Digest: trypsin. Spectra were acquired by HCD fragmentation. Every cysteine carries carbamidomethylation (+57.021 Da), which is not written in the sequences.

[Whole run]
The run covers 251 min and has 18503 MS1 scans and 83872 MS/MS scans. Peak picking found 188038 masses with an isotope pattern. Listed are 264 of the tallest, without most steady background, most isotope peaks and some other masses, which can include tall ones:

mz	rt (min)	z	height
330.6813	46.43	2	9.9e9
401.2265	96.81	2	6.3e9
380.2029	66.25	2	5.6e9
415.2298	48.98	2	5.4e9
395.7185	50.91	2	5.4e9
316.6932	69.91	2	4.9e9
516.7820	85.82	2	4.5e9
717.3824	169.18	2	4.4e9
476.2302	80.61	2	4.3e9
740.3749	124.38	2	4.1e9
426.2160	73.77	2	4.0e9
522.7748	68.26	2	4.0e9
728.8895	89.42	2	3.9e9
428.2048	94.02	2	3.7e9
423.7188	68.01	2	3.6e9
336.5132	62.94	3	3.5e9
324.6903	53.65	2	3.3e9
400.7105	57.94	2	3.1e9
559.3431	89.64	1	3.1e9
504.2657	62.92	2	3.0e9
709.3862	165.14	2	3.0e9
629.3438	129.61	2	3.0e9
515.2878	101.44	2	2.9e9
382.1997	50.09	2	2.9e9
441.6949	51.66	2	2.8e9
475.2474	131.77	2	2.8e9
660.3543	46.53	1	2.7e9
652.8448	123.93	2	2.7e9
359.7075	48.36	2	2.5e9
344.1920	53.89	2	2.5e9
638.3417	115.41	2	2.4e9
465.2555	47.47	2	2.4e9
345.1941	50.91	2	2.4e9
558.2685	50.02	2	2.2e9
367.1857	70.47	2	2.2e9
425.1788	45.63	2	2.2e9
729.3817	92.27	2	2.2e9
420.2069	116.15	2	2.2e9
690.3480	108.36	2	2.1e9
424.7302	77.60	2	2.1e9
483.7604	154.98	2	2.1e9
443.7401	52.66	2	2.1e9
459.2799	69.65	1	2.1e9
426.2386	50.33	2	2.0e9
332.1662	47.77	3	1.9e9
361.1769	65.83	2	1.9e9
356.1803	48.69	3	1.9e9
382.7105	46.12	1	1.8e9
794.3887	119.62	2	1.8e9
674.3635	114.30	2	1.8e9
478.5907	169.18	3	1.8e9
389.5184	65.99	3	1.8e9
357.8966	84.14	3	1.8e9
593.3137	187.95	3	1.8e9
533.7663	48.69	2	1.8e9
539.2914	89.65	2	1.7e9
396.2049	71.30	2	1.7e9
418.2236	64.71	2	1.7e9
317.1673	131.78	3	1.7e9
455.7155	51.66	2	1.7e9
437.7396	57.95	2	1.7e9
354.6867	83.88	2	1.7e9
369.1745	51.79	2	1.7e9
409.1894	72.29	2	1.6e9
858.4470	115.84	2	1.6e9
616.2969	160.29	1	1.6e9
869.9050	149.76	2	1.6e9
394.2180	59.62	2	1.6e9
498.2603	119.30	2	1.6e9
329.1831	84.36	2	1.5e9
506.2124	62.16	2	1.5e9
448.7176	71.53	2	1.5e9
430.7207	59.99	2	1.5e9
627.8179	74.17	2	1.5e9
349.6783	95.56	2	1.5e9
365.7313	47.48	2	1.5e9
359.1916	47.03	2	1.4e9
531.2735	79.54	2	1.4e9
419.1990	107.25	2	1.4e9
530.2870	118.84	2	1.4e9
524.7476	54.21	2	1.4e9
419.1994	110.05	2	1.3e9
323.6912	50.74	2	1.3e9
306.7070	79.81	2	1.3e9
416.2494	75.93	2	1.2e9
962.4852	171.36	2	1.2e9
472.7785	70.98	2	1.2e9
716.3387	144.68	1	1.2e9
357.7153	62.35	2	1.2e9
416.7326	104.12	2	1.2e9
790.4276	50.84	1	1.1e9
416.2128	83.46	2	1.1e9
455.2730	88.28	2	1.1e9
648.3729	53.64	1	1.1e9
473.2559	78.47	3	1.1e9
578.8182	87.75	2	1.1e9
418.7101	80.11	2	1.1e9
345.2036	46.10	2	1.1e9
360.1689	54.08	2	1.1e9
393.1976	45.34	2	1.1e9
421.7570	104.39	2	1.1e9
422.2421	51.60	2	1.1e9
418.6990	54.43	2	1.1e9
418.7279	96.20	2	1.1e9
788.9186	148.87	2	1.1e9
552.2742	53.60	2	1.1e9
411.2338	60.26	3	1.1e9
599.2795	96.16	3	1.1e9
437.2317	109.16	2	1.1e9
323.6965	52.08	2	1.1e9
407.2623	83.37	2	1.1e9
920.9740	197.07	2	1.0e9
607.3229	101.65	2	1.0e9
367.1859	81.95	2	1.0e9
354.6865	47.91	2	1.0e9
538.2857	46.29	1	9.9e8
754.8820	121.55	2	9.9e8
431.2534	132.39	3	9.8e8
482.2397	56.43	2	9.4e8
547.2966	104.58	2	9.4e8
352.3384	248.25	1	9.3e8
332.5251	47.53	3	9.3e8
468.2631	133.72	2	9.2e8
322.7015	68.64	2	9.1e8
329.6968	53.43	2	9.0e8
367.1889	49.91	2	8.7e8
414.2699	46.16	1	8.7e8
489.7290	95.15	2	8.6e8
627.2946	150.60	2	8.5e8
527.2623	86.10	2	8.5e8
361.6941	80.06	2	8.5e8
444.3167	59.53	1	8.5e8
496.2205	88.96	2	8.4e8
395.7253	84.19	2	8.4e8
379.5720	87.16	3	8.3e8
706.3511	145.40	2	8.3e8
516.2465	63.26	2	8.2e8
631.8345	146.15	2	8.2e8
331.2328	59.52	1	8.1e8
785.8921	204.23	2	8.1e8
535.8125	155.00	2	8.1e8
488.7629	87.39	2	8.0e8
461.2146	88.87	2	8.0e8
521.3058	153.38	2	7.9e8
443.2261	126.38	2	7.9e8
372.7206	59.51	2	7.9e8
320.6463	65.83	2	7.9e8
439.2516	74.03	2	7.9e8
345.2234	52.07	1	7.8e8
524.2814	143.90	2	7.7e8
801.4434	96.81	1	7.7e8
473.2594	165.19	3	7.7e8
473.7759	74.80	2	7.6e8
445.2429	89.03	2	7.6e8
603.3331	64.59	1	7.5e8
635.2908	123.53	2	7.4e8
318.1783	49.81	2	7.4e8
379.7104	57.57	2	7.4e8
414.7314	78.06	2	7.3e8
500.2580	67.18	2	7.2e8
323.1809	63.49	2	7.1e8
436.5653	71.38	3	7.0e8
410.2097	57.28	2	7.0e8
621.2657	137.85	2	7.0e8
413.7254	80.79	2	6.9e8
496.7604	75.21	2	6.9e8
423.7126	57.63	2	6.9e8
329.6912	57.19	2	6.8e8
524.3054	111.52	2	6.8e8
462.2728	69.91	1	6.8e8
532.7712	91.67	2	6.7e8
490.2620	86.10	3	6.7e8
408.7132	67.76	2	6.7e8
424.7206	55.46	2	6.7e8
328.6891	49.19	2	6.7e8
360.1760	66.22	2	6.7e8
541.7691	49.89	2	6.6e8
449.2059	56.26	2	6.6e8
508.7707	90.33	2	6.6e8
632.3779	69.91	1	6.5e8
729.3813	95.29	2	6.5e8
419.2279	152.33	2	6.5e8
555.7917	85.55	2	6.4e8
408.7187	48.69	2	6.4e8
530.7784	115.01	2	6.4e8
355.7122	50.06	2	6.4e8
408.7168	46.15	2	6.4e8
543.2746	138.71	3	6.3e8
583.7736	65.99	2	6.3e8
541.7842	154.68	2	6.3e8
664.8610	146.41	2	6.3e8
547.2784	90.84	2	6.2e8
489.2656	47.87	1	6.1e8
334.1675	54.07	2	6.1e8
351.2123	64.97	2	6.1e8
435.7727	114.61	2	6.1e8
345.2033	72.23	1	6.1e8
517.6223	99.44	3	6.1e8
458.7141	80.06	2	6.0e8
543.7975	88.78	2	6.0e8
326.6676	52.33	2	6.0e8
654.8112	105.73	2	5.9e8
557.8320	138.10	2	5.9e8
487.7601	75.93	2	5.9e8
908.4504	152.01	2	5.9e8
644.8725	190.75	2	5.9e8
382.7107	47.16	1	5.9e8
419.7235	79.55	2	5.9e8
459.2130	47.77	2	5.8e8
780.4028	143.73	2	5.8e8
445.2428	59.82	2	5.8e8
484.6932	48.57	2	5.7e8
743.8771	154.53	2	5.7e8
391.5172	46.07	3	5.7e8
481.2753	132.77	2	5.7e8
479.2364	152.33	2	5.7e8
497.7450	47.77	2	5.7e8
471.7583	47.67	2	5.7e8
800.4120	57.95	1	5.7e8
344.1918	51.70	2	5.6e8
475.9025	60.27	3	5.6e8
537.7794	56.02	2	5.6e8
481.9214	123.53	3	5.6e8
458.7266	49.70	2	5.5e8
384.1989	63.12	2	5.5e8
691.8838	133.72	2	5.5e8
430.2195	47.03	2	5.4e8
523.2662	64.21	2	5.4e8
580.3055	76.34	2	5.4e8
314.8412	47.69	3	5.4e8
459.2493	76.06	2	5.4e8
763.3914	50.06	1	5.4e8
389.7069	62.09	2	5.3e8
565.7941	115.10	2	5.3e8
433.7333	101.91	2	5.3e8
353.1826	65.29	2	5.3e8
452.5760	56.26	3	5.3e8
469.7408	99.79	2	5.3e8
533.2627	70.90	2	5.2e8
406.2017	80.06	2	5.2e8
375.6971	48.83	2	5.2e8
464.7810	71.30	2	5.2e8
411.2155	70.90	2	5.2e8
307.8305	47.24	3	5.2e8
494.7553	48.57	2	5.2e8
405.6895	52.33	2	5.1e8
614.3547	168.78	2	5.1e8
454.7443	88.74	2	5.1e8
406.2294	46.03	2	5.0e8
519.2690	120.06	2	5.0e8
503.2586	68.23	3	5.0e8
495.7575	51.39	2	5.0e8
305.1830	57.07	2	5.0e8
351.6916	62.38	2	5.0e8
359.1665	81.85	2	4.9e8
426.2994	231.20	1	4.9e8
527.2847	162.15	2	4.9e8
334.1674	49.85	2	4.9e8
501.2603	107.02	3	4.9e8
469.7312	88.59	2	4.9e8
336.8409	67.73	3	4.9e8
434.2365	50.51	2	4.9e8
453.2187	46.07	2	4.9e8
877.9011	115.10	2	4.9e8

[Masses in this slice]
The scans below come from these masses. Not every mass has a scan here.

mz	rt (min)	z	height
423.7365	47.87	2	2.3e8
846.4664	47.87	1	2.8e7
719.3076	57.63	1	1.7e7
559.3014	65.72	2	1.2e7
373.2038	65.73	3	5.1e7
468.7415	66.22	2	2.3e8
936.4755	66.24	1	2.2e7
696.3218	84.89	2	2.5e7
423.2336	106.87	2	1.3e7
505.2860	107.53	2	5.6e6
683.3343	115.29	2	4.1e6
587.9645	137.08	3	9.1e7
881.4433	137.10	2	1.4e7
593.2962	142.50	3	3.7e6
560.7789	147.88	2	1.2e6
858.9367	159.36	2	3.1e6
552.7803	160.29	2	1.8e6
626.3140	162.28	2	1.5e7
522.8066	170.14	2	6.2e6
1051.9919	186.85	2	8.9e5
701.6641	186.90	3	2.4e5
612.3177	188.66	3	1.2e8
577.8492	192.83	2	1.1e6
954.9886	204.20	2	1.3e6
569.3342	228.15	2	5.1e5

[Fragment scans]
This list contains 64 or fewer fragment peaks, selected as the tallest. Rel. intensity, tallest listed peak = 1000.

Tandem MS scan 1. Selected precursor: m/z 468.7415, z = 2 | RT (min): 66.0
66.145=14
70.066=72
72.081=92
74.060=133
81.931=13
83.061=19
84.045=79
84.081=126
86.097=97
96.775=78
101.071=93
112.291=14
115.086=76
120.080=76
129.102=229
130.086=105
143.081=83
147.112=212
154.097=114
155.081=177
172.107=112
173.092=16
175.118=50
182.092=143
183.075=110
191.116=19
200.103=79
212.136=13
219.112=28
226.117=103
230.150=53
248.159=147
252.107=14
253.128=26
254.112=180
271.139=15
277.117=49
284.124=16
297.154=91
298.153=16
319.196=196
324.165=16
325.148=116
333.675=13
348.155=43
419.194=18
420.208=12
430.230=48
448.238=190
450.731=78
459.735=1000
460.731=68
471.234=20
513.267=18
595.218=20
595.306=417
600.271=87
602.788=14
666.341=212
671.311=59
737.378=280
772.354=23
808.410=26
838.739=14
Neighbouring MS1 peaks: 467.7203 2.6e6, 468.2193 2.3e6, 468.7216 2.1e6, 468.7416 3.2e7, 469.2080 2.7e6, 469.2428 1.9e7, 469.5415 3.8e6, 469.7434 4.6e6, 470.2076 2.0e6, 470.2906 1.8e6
Call: QAAAFEATK
Chance of being right: 99%
Fragment annotation: immonium T (74.060); immonium E-18 (84.045); immonium K-17 (84.081); a1 (101.071); internal AA-28 (115.086); immonium F (120.080); y1-18 (129.102); y1-17 (130.086); internal AA (143.081); y1 (147.112); internal AT-18 (155.081); a2 (172.107); internal AT (173.092); b2-18 (182.092); b2-17 (183.075); internal AF-28 (191.116); b2 (200.103); internal AF (219.112); y2-18 (230.150); y2 (248.159); b3-18 (253.128); b3-17 (254.112); b3 (271.139); internal FE (277.117); y5^2 (298.153); y3 (319.196); b4-18 (324.165); b4-17 (325.148); y6^2 (333.675); internal AFE (348.155); y4-18 (430.230); y4 (448.238); precursor-18^2 (459.735); b5-18 (471.234); y5 (595.306); b6-18 (600.271); y6 (666.341); b7-18 (671.311); y7 (737.378); b8-18 (772.354); y8 (808.410)

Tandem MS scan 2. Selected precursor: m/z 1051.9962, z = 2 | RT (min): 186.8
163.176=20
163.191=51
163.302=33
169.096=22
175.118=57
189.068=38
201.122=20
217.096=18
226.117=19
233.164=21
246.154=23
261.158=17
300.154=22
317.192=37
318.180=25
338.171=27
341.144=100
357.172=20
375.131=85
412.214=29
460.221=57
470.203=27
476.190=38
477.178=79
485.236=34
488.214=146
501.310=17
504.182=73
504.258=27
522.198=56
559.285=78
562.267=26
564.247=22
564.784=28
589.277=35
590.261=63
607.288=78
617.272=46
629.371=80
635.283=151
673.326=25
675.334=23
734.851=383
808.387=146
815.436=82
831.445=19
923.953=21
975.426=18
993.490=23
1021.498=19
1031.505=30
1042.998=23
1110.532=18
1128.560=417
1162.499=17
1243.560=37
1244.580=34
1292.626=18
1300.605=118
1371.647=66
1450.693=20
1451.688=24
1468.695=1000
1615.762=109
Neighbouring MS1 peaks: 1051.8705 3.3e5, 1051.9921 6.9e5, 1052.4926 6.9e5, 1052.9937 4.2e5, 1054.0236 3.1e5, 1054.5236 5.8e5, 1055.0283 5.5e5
Call: GMADLFPAGDPTDADQALAAR
Chance of being right: 99%
Fragment annotation: internal PA (169.096); y1 (175.118); b2 (189.068); internal PAG (226.117); internal LF-28 (233.164); y2 (246.154); internal LF (261.158); internal ADL (300.154); y3 (317.192); internal PAGD (341.144); b4 (375.131); a5 (460.221); b5-18 (470.203); b5 (488.214); y5 (501.310); y11^2 (564.784); a6 (607.288); b6-18 (617.272); y6 (629.371); b6 (635.283); y15^2 (734.851); y16^2 (808.387); y8 (815.436); b10 (975.426); y10 (1031.505); y11 (1128.560); y13 (1300.605); y14 (1371.647); y15-18 (1450.693); y15-18 M+1 (1451.688); y15 (1468.695); y16 (1615.762)

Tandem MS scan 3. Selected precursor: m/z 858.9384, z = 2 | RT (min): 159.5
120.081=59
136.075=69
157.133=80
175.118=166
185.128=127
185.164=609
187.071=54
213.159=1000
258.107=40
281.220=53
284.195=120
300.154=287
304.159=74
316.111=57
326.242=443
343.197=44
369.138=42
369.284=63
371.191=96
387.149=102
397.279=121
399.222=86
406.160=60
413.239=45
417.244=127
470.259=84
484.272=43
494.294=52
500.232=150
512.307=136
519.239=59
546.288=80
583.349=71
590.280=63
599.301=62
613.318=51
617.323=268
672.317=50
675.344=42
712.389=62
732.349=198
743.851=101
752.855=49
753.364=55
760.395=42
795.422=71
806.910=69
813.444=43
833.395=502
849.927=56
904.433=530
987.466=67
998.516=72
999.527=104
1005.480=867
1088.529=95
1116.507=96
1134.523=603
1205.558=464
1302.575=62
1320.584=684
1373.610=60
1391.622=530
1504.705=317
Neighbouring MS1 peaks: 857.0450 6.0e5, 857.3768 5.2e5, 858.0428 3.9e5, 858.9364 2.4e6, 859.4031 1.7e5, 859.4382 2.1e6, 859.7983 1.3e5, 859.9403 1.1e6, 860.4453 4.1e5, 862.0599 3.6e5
Call: LVLADAETATDAELER
Chance of being right: 99%
Fragment annotation: internal LA-28 (157.133); y1 (175.118); internal LA (185.128); a2 (185.164); internal AD (187.071); b2 (213.159); internal ADA (258.107); internal VLA (284.195); internal LAD (300.154); y2 (304.159); internal DAE (316.111); b3 (326.242); a4 (369.284); internal LADA (371.191); internal ADAE (387.149); b4 (397.279); internal VLAD (399.222); y3 (417.244); b5-18 (494.294); b5 (512.307); y4 (546.288); y5 (617.323); b7 (712.389); y6 (732.349); y14-18^2 (743.851); y14^2 (752.855); b8-18 (795.422); y7 (833.395); precursor-18^2 (849.927); y8 (904.433); y9-18 (987.466); y9 (1005.480); y10-18 (1116.507); y10 (1134.523); y11 (1205.558); y12-18 (1302.575); y12 (1320.584); y13-18 (1373.610); y13 (1391.622); y14 (1504.705)

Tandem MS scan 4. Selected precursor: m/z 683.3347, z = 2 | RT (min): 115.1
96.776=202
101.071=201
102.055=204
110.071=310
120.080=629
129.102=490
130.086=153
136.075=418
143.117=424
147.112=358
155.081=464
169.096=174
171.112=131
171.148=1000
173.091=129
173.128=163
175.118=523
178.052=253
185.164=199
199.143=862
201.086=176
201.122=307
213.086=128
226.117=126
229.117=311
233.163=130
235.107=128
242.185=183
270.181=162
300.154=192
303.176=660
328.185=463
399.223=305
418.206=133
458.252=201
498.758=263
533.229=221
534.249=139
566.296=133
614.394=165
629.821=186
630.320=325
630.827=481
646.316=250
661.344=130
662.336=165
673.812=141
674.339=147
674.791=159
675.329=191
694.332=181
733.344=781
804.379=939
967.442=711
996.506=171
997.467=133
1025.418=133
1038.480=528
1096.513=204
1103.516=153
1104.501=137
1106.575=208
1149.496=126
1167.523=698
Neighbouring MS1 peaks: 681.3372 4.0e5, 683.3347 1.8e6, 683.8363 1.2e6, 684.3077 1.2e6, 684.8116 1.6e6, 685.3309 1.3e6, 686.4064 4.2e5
Call: VVEAYASLDDQR
Chance of being right: 99%
Fragment annotation: immonium Q (101.071); immonium E (102.055); immonium Y (136.075); a2 (171.148); internal EA-28 (173.091); internal SL-28 (173.128); y1 (175.118); b2 (199.143); internal EA (201.086); internal SL (201.122); internal VE (229.117); internal AY (235.107); internal VEA (300.154); y2 (303.176); b3 (328.185); b4 (399.223); y3 (418.206); y4 (533.229); y5 (646.316); y6 (733.344); y7 (804.379); y8 (967.442); y9 (1038.480); y10 (1167.523)

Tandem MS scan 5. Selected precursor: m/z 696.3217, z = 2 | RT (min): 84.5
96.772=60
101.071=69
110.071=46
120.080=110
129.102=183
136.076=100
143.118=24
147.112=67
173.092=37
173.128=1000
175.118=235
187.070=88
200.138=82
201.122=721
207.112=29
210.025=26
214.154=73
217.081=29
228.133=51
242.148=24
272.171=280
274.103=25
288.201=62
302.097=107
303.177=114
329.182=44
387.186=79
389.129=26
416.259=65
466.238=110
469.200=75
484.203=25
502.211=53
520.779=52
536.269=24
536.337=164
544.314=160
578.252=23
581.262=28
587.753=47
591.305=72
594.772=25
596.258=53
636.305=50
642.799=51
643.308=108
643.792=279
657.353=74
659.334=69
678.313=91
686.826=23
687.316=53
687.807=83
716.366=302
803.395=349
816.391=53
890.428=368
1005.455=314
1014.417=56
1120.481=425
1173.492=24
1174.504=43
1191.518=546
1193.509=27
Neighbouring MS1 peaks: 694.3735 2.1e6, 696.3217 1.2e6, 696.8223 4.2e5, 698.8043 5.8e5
Call: SLADDSSGDQLQR
Chance of being right: 99%
Fragment annotation: immonium Q (101.071); a2 (173.128); y1 (175.118); internal AD (187.070); b2 (201.122); internal QL-28 (214.154); internal QL (242.148); internal ADD (302.097); y2 (303.177); b4 (387.186); internal ADDS (389.129); y3 (416.259); b5-18 (484.203); b5 (502.211); y4 (544.314); y11-17^2 (587.753); y11^2 (596.258); precursor-18^2 (687.316); precursor-17^2 (687.807); y6 (716.366); y7 (803.395); y8 (890.428); y9 (1005.455); y10 (1120.481); y11 (1191.518)

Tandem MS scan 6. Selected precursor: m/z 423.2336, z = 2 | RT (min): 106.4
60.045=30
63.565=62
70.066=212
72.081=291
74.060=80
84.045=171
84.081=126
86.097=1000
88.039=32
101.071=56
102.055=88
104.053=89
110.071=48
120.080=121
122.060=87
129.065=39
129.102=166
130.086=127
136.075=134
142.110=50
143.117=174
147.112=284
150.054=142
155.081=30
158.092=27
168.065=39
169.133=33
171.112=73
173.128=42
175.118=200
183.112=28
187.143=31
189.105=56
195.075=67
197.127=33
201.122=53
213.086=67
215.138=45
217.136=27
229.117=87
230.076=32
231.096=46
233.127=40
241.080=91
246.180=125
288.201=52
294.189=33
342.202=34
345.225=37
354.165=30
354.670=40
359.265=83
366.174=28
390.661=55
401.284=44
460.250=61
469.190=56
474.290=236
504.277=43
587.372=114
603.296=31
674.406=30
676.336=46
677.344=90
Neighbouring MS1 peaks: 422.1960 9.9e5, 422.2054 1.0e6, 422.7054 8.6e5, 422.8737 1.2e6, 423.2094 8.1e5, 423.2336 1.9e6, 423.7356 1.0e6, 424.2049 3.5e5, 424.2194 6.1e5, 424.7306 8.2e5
Call: EEIDLVK
Chance of being right: 99%
Fragment annotation: immonium V (72.081); immonium E-18 (84.045); immonium K-17 (84.081); immonium L/I (86.097); immonium D (88.039); a1 (102.055); y1-18 (129.102); y1-17 (130.086); y1 (147.112); internal ID-28 (201.122); internal ID (229.117); a2 (231.096); b2-18 (241.080); y2 (246.180); y5^2 (294.189); internal IDL (342.202); b3-18 (354.165); y3 (359.265); b4-18 (469.190); y4 (474.290); y5 (587.372)

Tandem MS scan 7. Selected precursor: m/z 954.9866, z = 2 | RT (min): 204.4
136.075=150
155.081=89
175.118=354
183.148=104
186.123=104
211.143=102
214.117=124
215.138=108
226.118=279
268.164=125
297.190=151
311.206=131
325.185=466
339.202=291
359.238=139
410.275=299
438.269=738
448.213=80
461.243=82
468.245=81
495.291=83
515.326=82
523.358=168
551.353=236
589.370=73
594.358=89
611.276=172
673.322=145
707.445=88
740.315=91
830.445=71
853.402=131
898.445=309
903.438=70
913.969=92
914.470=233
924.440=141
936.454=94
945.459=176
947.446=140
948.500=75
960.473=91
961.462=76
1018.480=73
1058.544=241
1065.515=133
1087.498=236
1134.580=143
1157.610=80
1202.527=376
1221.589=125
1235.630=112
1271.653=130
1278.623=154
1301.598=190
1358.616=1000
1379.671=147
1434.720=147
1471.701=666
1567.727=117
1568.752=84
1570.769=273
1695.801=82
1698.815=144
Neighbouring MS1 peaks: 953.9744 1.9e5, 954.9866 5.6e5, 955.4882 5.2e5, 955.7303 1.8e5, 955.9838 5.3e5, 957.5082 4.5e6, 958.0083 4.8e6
Call: LPGAVIGVDYALEYGTDR
Chance of being right: 99%
Fragment annotation: immonium Y (136.075); internal PG (155.081); y1 (175.118); a2 (183.148); b2 (211.143); internal PGA (226.118); b3 (268.164); a4 (311.206); internal PGAV (325.185); b4 (339.202); a5 (410.275); b5 (438.269); y4 (448.213); internal PGAVIG (495.291); a6 (523.358); b6 (551.353); y5 (611.276); b8 (707.445); y6 (740.315); y7 (853.402); y17^2 (898.445); y8 (924.440); y9 (1087.498); y10 (1202.527); y11 (1301.598); y12 (1358.616); y13 (1471.701); y14 (1570.769); y16 (1698.815)

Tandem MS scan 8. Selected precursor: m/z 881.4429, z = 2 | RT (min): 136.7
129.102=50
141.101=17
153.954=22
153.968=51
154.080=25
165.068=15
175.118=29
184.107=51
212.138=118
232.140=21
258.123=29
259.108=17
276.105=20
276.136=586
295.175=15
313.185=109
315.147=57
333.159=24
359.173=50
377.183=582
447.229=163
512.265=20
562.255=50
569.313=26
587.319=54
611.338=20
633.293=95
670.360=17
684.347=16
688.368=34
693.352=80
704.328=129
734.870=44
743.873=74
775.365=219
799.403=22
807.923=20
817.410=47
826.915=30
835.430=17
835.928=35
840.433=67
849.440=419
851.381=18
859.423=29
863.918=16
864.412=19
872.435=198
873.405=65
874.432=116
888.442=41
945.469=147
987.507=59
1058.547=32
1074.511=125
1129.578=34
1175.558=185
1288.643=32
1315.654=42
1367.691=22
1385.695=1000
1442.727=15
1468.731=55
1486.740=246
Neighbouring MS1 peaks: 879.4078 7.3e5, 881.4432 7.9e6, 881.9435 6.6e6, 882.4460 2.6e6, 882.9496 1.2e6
Call: M(+15.99)KTPLTEAVAAADSQGR
Chance of being right: 99%
Fragment annotation: y1 (175.118); b2-64 (212.138); y2 (232.140); b2-18 (258.123); b2-17 (259.108); b2 (276.136); b3-64 (313.185); b3-18 (359.173); b3 (377.183); y4 (447.229); internal PLTEA (512.265); y5 (562.255); b5-18 (569.313); b5 (587.319); internal PLTEAV (611.338); y6 (633.293); b6-18 (670.360); y14-18^2 (684.347); b6 (688.368); y14^2 (693.352); y7 (704.328); y15-18^2 (734.870); y15^2 (743.873); y8 (775.365); b7-18 (799.403); y16^2 (807.923); b7 (817.410); precursor-64^2 (849.440); precursor-18^2 (872.435); y9 (874.432); b8 (888.442); y10 (945.469); b9 (987.507); b10 (1058.547); y11 (1074.511); b11 (1129.578); y12 (1175.558); y13 (1288.643); b13 (1315.654); y14-18 (1367.691); y14 (1385.695); y15-18 (1468.731); y15 (1486.740)

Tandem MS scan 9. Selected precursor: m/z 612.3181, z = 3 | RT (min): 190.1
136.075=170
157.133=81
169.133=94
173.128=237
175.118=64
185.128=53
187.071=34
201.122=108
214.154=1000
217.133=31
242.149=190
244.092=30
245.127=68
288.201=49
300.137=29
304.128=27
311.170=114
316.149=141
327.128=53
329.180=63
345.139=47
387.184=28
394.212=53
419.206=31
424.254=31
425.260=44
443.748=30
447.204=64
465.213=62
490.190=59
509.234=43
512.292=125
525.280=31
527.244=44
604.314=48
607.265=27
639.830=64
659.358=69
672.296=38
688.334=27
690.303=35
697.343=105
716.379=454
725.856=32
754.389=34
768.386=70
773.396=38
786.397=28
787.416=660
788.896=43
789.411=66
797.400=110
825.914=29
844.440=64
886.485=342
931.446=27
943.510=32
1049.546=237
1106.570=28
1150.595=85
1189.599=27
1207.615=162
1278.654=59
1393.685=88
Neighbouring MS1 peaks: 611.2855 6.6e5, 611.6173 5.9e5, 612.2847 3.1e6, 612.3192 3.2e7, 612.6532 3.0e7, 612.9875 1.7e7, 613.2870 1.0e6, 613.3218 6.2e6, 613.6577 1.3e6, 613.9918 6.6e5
Call: no peptide assigned

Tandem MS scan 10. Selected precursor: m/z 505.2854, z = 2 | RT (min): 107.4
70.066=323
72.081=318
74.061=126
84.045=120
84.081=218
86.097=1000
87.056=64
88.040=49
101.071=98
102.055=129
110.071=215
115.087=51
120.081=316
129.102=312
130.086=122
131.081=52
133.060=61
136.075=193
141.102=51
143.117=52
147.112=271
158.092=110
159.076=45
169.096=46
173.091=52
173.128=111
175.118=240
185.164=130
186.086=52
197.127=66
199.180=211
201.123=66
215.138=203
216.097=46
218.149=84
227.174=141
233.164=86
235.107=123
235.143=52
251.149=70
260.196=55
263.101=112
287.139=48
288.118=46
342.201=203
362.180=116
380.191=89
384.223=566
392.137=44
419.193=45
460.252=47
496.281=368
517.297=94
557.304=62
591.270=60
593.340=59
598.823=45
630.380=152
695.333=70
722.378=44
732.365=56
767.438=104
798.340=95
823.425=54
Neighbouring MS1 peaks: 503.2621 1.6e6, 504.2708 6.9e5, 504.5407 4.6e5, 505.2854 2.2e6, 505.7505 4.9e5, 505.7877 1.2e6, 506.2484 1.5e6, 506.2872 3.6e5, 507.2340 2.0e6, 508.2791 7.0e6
Call: EIHLEQLK
Chance of being right: 99%
Fragment annotation: immonium E-18 (84.045); immonium K-17 (84.081); immonium L/I (86.097); immonium Q (101.071); a1 (102.055); immonium H (110.071); y1-18 (129.102); y1-17 (130.086); y1 (147.112); a2 (215.138); internal IH (251.149); y2 (260.196); b3-18 (362.180); b3 (380.191); y6^2 (384.223); precursor-18^2 (496.281); y4 (517.297); y5 (630.380); b6-18 (732.365); y6 (767.438)

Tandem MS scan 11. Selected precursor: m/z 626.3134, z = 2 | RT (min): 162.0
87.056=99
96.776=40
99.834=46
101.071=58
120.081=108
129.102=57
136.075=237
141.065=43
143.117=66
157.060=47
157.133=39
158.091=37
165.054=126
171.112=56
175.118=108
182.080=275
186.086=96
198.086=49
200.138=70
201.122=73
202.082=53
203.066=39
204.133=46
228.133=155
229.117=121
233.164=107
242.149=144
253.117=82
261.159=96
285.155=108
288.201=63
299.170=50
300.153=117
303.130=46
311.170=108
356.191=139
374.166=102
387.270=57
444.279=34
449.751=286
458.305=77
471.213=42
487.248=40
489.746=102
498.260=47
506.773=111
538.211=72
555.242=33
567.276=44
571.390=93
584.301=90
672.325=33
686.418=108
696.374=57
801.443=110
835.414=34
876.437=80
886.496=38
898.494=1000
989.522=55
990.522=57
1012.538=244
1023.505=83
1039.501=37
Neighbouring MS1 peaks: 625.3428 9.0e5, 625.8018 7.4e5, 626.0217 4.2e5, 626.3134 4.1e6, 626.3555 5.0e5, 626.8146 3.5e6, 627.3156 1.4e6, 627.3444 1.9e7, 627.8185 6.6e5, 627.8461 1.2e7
Call: LDAVNAITSNAY
Chance of being right: 99%
Fragment annotation: immonium N (87.056); immonium Y (136.075); y1 (182.080); a2 (201.122); b2 (229.117); y2 (253.117); b3 (300.153); y5-17 (538.211); y5 (555.242); b6-17 (567.276); b6 (584.301); y10 (1023.505)

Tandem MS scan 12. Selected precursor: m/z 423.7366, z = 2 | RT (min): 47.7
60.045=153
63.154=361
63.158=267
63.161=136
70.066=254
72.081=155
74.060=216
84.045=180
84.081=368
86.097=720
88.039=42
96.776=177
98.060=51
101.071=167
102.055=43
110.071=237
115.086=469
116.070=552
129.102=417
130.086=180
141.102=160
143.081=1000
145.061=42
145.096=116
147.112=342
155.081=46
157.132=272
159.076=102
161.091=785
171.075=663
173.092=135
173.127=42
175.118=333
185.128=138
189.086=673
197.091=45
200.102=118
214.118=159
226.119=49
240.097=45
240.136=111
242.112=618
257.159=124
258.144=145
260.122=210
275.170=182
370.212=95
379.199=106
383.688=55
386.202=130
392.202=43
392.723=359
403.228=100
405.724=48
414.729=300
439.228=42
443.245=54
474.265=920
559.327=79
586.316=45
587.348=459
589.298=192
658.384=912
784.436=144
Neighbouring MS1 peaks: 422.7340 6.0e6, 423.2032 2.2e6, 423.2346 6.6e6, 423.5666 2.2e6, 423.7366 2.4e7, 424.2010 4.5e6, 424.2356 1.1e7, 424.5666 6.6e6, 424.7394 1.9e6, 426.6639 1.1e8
Call: STAIAQQK
Chance of being right: 99%
Fragment annotation: a1 (60.045); immonium T (74.060); immonium Q-17 (84.045); immonium K-17 (84.081); immonium L/I (86.097); immonium Q (101.071); y1-18 (129.102); y1-17 (130.086); internal TA-28 (145.096); y1 (147.112); internal TA-18 (155.081); internal AI-28 (157.132); a2 (161.091); b2-18 (171.075); internal TA (173.092); internal AI (185.128); b2 (189.086); internal AQ (200.102); b3-18 (242.112); y2-18 (257.159); y2-17 (258.144); b3 (260.122); y2 (275.170); y3-17 (386.202); y3 (403.228); precursor-18^2 (414.729); y4 (474.265); y5 (587.348); y6 (658.384)

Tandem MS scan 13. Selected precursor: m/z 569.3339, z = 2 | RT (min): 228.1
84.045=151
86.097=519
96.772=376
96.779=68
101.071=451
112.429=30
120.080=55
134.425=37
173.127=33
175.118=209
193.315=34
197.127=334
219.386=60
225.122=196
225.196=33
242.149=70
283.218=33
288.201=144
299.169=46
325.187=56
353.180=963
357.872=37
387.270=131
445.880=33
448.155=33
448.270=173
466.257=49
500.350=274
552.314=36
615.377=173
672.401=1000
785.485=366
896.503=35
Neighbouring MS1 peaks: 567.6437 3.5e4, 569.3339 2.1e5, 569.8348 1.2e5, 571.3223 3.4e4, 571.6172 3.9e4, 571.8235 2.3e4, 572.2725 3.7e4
Call: (-17.03)-QIQIGDLVLR
Chance of being right: 99%
Fragment annotation: a1 (84.045); immonium L/I (86.097); immonium Q (101.071); y1 (175.118); a2 (197.127); b2 (225.122); internal IQ (242.149); y2 (288.201); internal QIG (299.169); a3 (325.187); b3 (353.180); y3 (387.270); y8-18^2 (448.270); y4 (500.350); y5 (615.377); y6 (672.401); y7 (785.485)

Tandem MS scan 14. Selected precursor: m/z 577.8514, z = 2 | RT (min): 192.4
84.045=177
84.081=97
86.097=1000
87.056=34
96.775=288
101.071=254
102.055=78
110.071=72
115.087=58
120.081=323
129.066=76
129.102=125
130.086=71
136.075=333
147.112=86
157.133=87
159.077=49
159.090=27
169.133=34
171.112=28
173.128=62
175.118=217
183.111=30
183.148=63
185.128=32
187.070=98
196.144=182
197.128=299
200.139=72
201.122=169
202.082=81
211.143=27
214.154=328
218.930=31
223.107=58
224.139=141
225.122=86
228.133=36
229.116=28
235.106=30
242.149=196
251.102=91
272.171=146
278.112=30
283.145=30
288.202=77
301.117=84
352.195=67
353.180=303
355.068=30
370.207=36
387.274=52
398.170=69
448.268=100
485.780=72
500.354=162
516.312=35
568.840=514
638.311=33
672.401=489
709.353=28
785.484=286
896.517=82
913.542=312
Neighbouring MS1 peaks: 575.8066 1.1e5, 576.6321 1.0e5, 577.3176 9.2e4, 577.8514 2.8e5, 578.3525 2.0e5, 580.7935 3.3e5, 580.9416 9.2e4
Relative to scan 13, this peptide measures about 17.04 Da heavier. Recurring here: scan 13's y1, y2, y3, y4, y6 and y7. Moved by the same mass: scan 13's b3 to 370.207.
Call: QIQIGDLVLR
Chance of being right: 90%
Fragment annotation: immonium Q-17 (84.045); immonium L/I (86.097); a1 (101.071); internal IG (171.112); y1 (175.118); internal DL-28 (201.122); a2 (214.154); b2-18 (224.139); b2-17 (225.122); internal DL (229.116); b2 (242.149); y2 (288.202); b3-18 (352.195); b3-17 (353.180); b3 (370.207); y3 (387.274); y8-18^2 (448.268); y4 (500.354); precursor-18^2 (568.840); b6-17 (638.311); y6 (672.401); y7 (785.484); y8-17 (896.517); y8 (913.542)

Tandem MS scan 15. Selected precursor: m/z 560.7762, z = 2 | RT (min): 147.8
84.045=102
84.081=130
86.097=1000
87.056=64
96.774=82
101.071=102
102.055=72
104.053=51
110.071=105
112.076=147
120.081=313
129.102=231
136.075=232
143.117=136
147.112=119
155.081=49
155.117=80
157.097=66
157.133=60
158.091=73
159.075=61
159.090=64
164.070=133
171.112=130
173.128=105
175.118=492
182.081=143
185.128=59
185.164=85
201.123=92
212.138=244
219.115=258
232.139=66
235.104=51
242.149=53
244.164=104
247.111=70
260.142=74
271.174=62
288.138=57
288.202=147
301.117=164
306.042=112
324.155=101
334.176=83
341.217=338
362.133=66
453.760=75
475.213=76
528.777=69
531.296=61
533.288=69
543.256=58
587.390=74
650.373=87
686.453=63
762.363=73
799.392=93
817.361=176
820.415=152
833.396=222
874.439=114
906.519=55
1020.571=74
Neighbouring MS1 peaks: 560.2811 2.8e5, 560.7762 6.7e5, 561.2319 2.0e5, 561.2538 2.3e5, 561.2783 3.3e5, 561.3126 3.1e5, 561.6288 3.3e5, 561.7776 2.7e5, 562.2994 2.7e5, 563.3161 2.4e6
Call: M(+15.99)VAEWFPPK
Chance of being right: 98%
Fragment annotation: immonium E-18 (84.045); immonium K-17 (84.081); immonium E (102.055); immonium M (104.053); immonium F (120.081); y1-18 (129.102); y1 (147.112); immonium W (159.090); a2 (219.115); y2 (244.164); b2 (247.111); y3 (341.217); precursor-64^2 (528.777); y7 (874.439)

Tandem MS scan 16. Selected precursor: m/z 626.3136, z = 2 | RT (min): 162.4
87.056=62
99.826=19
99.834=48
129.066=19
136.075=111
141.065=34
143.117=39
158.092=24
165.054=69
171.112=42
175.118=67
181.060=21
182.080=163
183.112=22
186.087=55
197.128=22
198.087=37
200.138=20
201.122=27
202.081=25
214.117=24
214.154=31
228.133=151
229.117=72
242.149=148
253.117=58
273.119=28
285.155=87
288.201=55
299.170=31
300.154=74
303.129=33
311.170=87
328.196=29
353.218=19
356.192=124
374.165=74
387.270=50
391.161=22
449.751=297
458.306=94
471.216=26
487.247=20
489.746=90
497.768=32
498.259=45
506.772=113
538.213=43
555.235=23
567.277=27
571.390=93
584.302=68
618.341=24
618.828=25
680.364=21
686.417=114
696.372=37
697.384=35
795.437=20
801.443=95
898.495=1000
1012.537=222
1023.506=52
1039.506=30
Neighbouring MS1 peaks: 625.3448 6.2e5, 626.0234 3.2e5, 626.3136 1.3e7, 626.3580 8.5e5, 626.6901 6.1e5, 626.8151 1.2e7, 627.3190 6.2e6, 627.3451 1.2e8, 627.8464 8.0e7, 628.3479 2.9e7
Same precursor as scan 11 and at about the same time. Shared peaks include scan 11's b2, b3, b6, y1, y2, y5 and y10.
Call: LDAVNAITSNAY
Chance of being right: 99%
Fragment annotation: immonium N (87.056); immonium Y (136.075); y1 (182.080); a2 (201.122); b2 (229.117); y2 (253.117); b3 (300.154); y5-17 (538.213); y5 (555.235); b6-17 (567.277); b6 (584.302); b7-17 (680.364); b7 (697.384); y10 (1023.506)

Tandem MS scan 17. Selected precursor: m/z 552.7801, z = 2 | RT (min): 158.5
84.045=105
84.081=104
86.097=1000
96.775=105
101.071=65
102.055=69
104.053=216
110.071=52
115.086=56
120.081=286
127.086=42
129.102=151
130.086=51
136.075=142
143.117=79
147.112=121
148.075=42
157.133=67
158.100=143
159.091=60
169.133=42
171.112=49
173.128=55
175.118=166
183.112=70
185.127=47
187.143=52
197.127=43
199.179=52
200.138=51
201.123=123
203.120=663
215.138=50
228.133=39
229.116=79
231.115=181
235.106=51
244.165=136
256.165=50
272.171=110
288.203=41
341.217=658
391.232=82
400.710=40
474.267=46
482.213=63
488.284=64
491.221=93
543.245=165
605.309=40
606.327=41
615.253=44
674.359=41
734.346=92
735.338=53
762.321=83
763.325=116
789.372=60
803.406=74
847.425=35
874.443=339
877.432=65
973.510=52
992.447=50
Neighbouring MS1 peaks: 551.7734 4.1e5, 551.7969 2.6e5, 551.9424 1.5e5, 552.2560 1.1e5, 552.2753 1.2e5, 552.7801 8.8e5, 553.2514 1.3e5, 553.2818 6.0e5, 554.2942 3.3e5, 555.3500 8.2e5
Against scan 15, the neutral mass is about 15.99 Da lighter. Shared peaks include that scan's y1, y2, y3 and y7. Moved by the same mass: that scan's b2 to 231.115.
Call: MVAEWFPPK
Chance of being right: 99%
Fragment annotation: immonium E-18 (84.045); immonium K-17 (84.081); immonium E (102.055); immonium M (104.053); immonium F (120.081); y1-18 (129.102); y1-17 (130.086); y1 (147.112); immonium W (159.091); a2 (203.120); b2 (231.115); y2 (244.165); y3 (341.217); y4 (488.284); y5 (674.359); y6 (803.406); y7 (874.443); y8 (973.510)

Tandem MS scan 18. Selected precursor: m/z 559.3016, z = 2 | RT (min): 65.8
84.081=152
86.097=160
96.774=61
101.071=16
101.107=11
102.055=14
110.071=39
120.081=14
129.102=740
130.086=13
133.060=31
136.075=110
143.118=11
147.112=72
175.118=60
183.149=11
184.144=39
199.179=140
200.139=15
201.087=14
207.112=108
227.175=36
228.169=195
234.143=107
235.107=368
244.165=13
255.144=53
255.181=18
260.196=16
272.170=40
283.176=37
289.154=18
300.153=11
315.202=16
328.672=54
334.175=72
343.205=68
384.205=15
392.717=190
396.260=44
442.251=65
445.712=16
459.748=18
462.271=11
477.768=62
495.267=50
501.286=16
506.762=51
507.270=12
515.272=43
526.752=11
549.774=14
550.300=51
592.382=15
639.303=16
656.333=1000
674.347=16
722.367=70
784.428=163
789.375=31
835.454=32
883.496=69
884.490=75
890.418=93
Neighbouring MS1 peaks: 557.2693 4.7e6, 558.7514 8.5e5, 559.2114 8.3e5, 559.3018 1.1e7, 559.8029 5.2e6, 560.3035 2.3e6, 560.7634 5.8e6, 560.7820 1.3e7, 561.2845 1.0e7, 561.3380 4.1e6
Call: YAVKPSEAPR
Chance of being right: 99%
Fragment annotation: immonium K-17 (84.081); immonium K (101.107); immonium E (102.055); immonium Y (136.075); y1 (175.118); internal EA (201.087); a2 (207.112); internal VK (228.169); b2 (235.107); y2-17 (255.144); y2 (272.170); y6^2 (328.672); b3 (334.175); y3 (343.205); y7-17^2 (384.205); y7^2 (392.717); internal AVKP (396.260); y8^2 (442.251); b4 (462.271); y9^2 (477.768); precursor-18^2 (550.300); y6-17 (639.303); y6 (656.333); y7 (784.428); y8 (883.496)

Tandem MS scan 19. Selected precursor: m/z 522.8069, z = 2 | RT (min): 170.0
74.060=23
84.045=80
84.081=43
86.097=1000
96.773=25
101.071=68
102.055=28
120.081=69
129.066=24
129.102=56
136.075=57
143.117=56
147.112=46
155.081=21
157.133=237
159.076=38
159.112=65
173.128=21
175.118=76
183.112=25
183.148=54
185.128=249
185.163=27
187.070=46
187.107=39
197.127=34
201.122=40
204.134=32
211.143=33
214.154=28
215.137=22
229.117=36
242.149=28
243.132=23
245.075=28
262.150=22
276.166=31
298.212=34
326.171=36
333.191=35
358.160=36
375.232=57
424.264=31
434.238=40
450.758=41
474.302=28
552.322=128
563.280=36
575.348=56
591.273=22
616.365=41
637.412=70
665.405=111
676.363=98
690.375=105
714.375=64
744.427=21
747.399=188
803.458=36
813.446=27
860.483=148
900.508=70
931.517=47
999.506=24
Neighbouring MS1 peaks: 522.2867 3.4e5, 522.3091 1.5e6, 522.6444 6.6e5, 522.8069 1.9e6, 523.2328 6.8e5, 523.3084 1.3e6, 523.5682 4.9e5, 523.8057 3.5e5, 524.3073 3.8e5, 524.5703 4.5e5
Call: LAIALETWK
Chance of being right: 99%
Fragment annotation: immonium T (74.060); immonium E-18 (84.045); immonium K-17 (84.081); immonium L/I (86.097); immonium E (102.055); y1-18 (129.102); y1 (147.112); a2 (157.133); b2 (185.128); internal LE-28 (215.137); internal LE (243.132); b3 (298.212); y2 (333.191); y3 (434.238); y4 (563.280); y5 (676.363); y6 (747.399); y7 (860.483); y8 (931.517)

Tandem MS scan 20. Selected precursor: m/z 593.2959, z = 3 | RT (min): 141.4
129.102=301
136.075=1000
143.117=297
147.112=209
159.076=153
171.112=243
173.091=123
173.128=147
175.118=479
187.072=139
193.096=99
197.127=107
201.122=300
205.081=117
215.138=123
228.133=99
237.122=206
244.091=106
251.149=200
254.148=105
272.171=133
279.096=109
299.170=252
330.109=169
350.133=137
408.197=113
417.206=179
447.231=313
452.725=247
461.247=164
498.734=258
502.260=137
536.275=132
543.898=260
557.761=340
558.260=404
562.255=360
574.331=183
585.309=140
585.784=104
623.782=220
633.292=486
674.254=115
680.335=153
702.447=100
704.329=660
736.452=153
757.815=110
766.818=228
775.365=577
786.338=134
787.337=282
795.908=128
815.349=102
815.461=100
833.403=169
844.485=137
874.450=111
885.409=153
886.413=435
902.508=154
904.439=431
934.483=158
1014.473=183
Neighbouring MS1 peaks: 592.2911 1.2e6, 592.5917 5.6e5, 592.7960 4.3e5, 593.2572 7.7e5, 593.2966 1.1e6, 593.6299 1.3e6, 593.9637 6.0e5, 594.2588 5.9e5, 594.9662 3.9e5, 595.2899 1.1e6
Compared with scan 8, the neutral mass is about 15.99 Da heavier. Shared peaks include that scan's y1, y4, y5, y6, y7 and y8. Moved by the same mass: scan 8's b7 to 833.403, b8 to 904.439.
Call: M(+15.99)KTP(+15.99)LTEAVAAADSQGR
Chance of being right: 70%
Fragment annotation: y1 (175.118); b7-18^2 (408.197); b7^2 (417.206); y4 (447.231); b8^2 (452.725); b9^2 (502.260); y5 (562.255); b5-18 (585.309); y6 (633.292); y7 (704.329); y8 (775.365); b7 (833.403); b8 (904.439)

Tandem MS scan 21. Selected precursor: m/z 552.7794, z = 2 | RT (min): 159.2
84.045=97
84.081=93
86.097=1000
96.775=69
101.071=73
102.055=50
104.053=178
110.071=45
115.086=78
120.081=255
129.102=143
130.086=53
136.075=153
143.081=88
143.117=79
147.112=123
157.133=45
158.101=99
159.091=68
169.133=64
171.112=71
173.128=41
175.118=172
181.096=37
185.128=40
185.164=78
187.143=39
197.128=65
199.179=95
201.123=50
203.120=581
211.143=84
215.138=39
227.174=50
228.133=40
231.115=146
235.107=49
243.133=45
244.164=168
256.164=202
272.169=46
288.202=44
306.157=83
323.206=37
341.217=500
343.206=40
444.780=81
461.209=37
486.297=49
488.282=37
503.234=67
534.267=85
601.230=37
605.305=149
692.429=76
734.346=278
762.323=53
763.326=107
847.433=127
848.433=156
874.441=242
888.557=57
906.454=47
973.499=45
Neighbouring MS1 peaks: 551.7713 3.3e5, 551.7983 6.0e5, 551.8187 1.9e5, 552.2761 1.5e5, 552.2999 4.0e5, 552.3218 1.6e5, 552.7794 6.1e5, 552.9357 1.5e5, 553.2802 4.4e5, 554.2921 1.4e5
The same precursor as scan 17. Recurring here: that scan's b2, y1, y2, y3, y4, y7 and y8.
Call: MVAEWFPPK
Chance of being right: 99%
Fragment annotation: immonium E-18 (84.045); immonium K-17 (84.081); immonium E (102.055); immonium M (104.053); immonium F (120.081); y1-18 (129.102); y1-17 (130.086); y1 (147.112); immonium W (159.091); a2 (203.120); b2 (231.115); y2 (244.164); y3-18 (323.206); y3 (341.217); y4 (488.282); y7 (874.441); y8 (973.499)
Likely also present: AALLEAVEMR [z=2] - b2 (143.081); y1 (175.118); b3 (256.164); y2 (306.157); y4 (534.267); y5 (605.305); y6 (734.346); y7 (847.433)

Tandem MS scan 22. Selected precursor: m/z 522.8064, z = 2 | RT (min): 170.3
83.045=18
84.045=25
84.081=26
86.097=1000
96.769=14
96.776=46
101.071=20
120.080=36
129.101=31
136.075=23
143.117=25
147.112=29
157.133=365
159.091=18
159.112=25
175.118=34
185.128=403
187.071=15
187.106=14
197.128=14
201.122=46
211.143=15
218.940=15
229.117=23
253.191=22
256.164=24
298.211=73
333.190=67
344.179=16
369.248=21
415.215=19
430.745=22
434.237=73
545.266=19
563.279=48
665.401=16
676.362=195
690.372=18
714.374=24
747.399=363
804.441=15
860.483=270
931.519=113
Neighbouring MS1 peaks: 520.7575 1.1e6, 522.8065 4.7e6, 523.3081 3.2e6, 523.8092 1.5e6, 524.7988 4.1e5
The same precursor as scan 19 and at about the same time. The peaks in common include that scan's y1, y2, y3, y4, y5, y6, y7 and y8.
Call: LAIALETWK
Chance of being right: 99%
Fragment annotation: immonium E-18 (84.045); immonium K-17 (84.081); immonium L/I (86.097); y1-18 (129.101); y1 (147.112); a2 (157.133); immonium W (159.091); b2 (185.128); internal AIA (256.164); b3 (298.211); y2 (333.190); internal LET (344.179); b4 (369.248); internal ALET (415.215); y7^2 (430.745); y3 (434.237); y4-18 (545.266); y4 (563.279); y5 (676.362); y6 (747.399); y7 (860.483); y8 (931.519)

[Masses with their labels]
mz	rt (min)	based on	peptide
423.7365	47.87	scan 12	STAIAQQK
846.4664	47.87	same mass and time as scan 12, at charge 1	STAIAQQK
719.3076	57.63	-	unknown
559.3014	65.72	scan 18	YAVKPSEAPR
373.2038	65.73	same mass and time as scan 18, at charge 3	YAVKPSEAPR
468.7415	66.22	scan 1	QAAAFEATK
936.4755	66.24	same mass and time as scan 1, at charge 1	QAAAFEATK
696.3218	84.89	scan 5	SLADDSSGDQLQR
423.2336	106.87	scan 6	EEIDLVK
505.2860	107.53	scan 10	EIHLEQLK
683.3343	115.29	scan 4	VVEAYASLDDQR
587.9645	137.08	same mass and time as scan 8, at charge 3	M(+15.99)KTPLTEAVAAADSQGR
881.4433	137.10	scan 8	M(+15.99)KTPLTEAVAAADSQGR
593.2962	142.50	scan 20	M(+15.99)KTP(+15.99)LTEAVAAADSQGR (uncertain)
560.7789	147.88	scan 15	M(+15.99)VAEWFPPK
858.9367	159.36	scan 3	LVLADAETATDAELER
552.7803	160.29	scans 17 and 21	MVAEWFPPK
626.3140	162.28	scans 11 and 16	LDAVNAITSNAY
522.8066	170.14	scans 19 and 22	LAIALETWK
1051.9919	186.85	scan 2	GMADLFPAGDPTDADQALAAR
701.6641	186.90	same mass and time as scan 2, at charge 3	GMADLFPAGDPTDADQALAAR
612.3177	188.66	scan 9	unknown
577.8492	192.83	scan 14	QIQIGDLVLR
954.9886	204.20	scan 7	LPGAVIGVDYALEYGTDR
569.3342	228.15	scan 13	(-17.03)-QIQIGDLVLR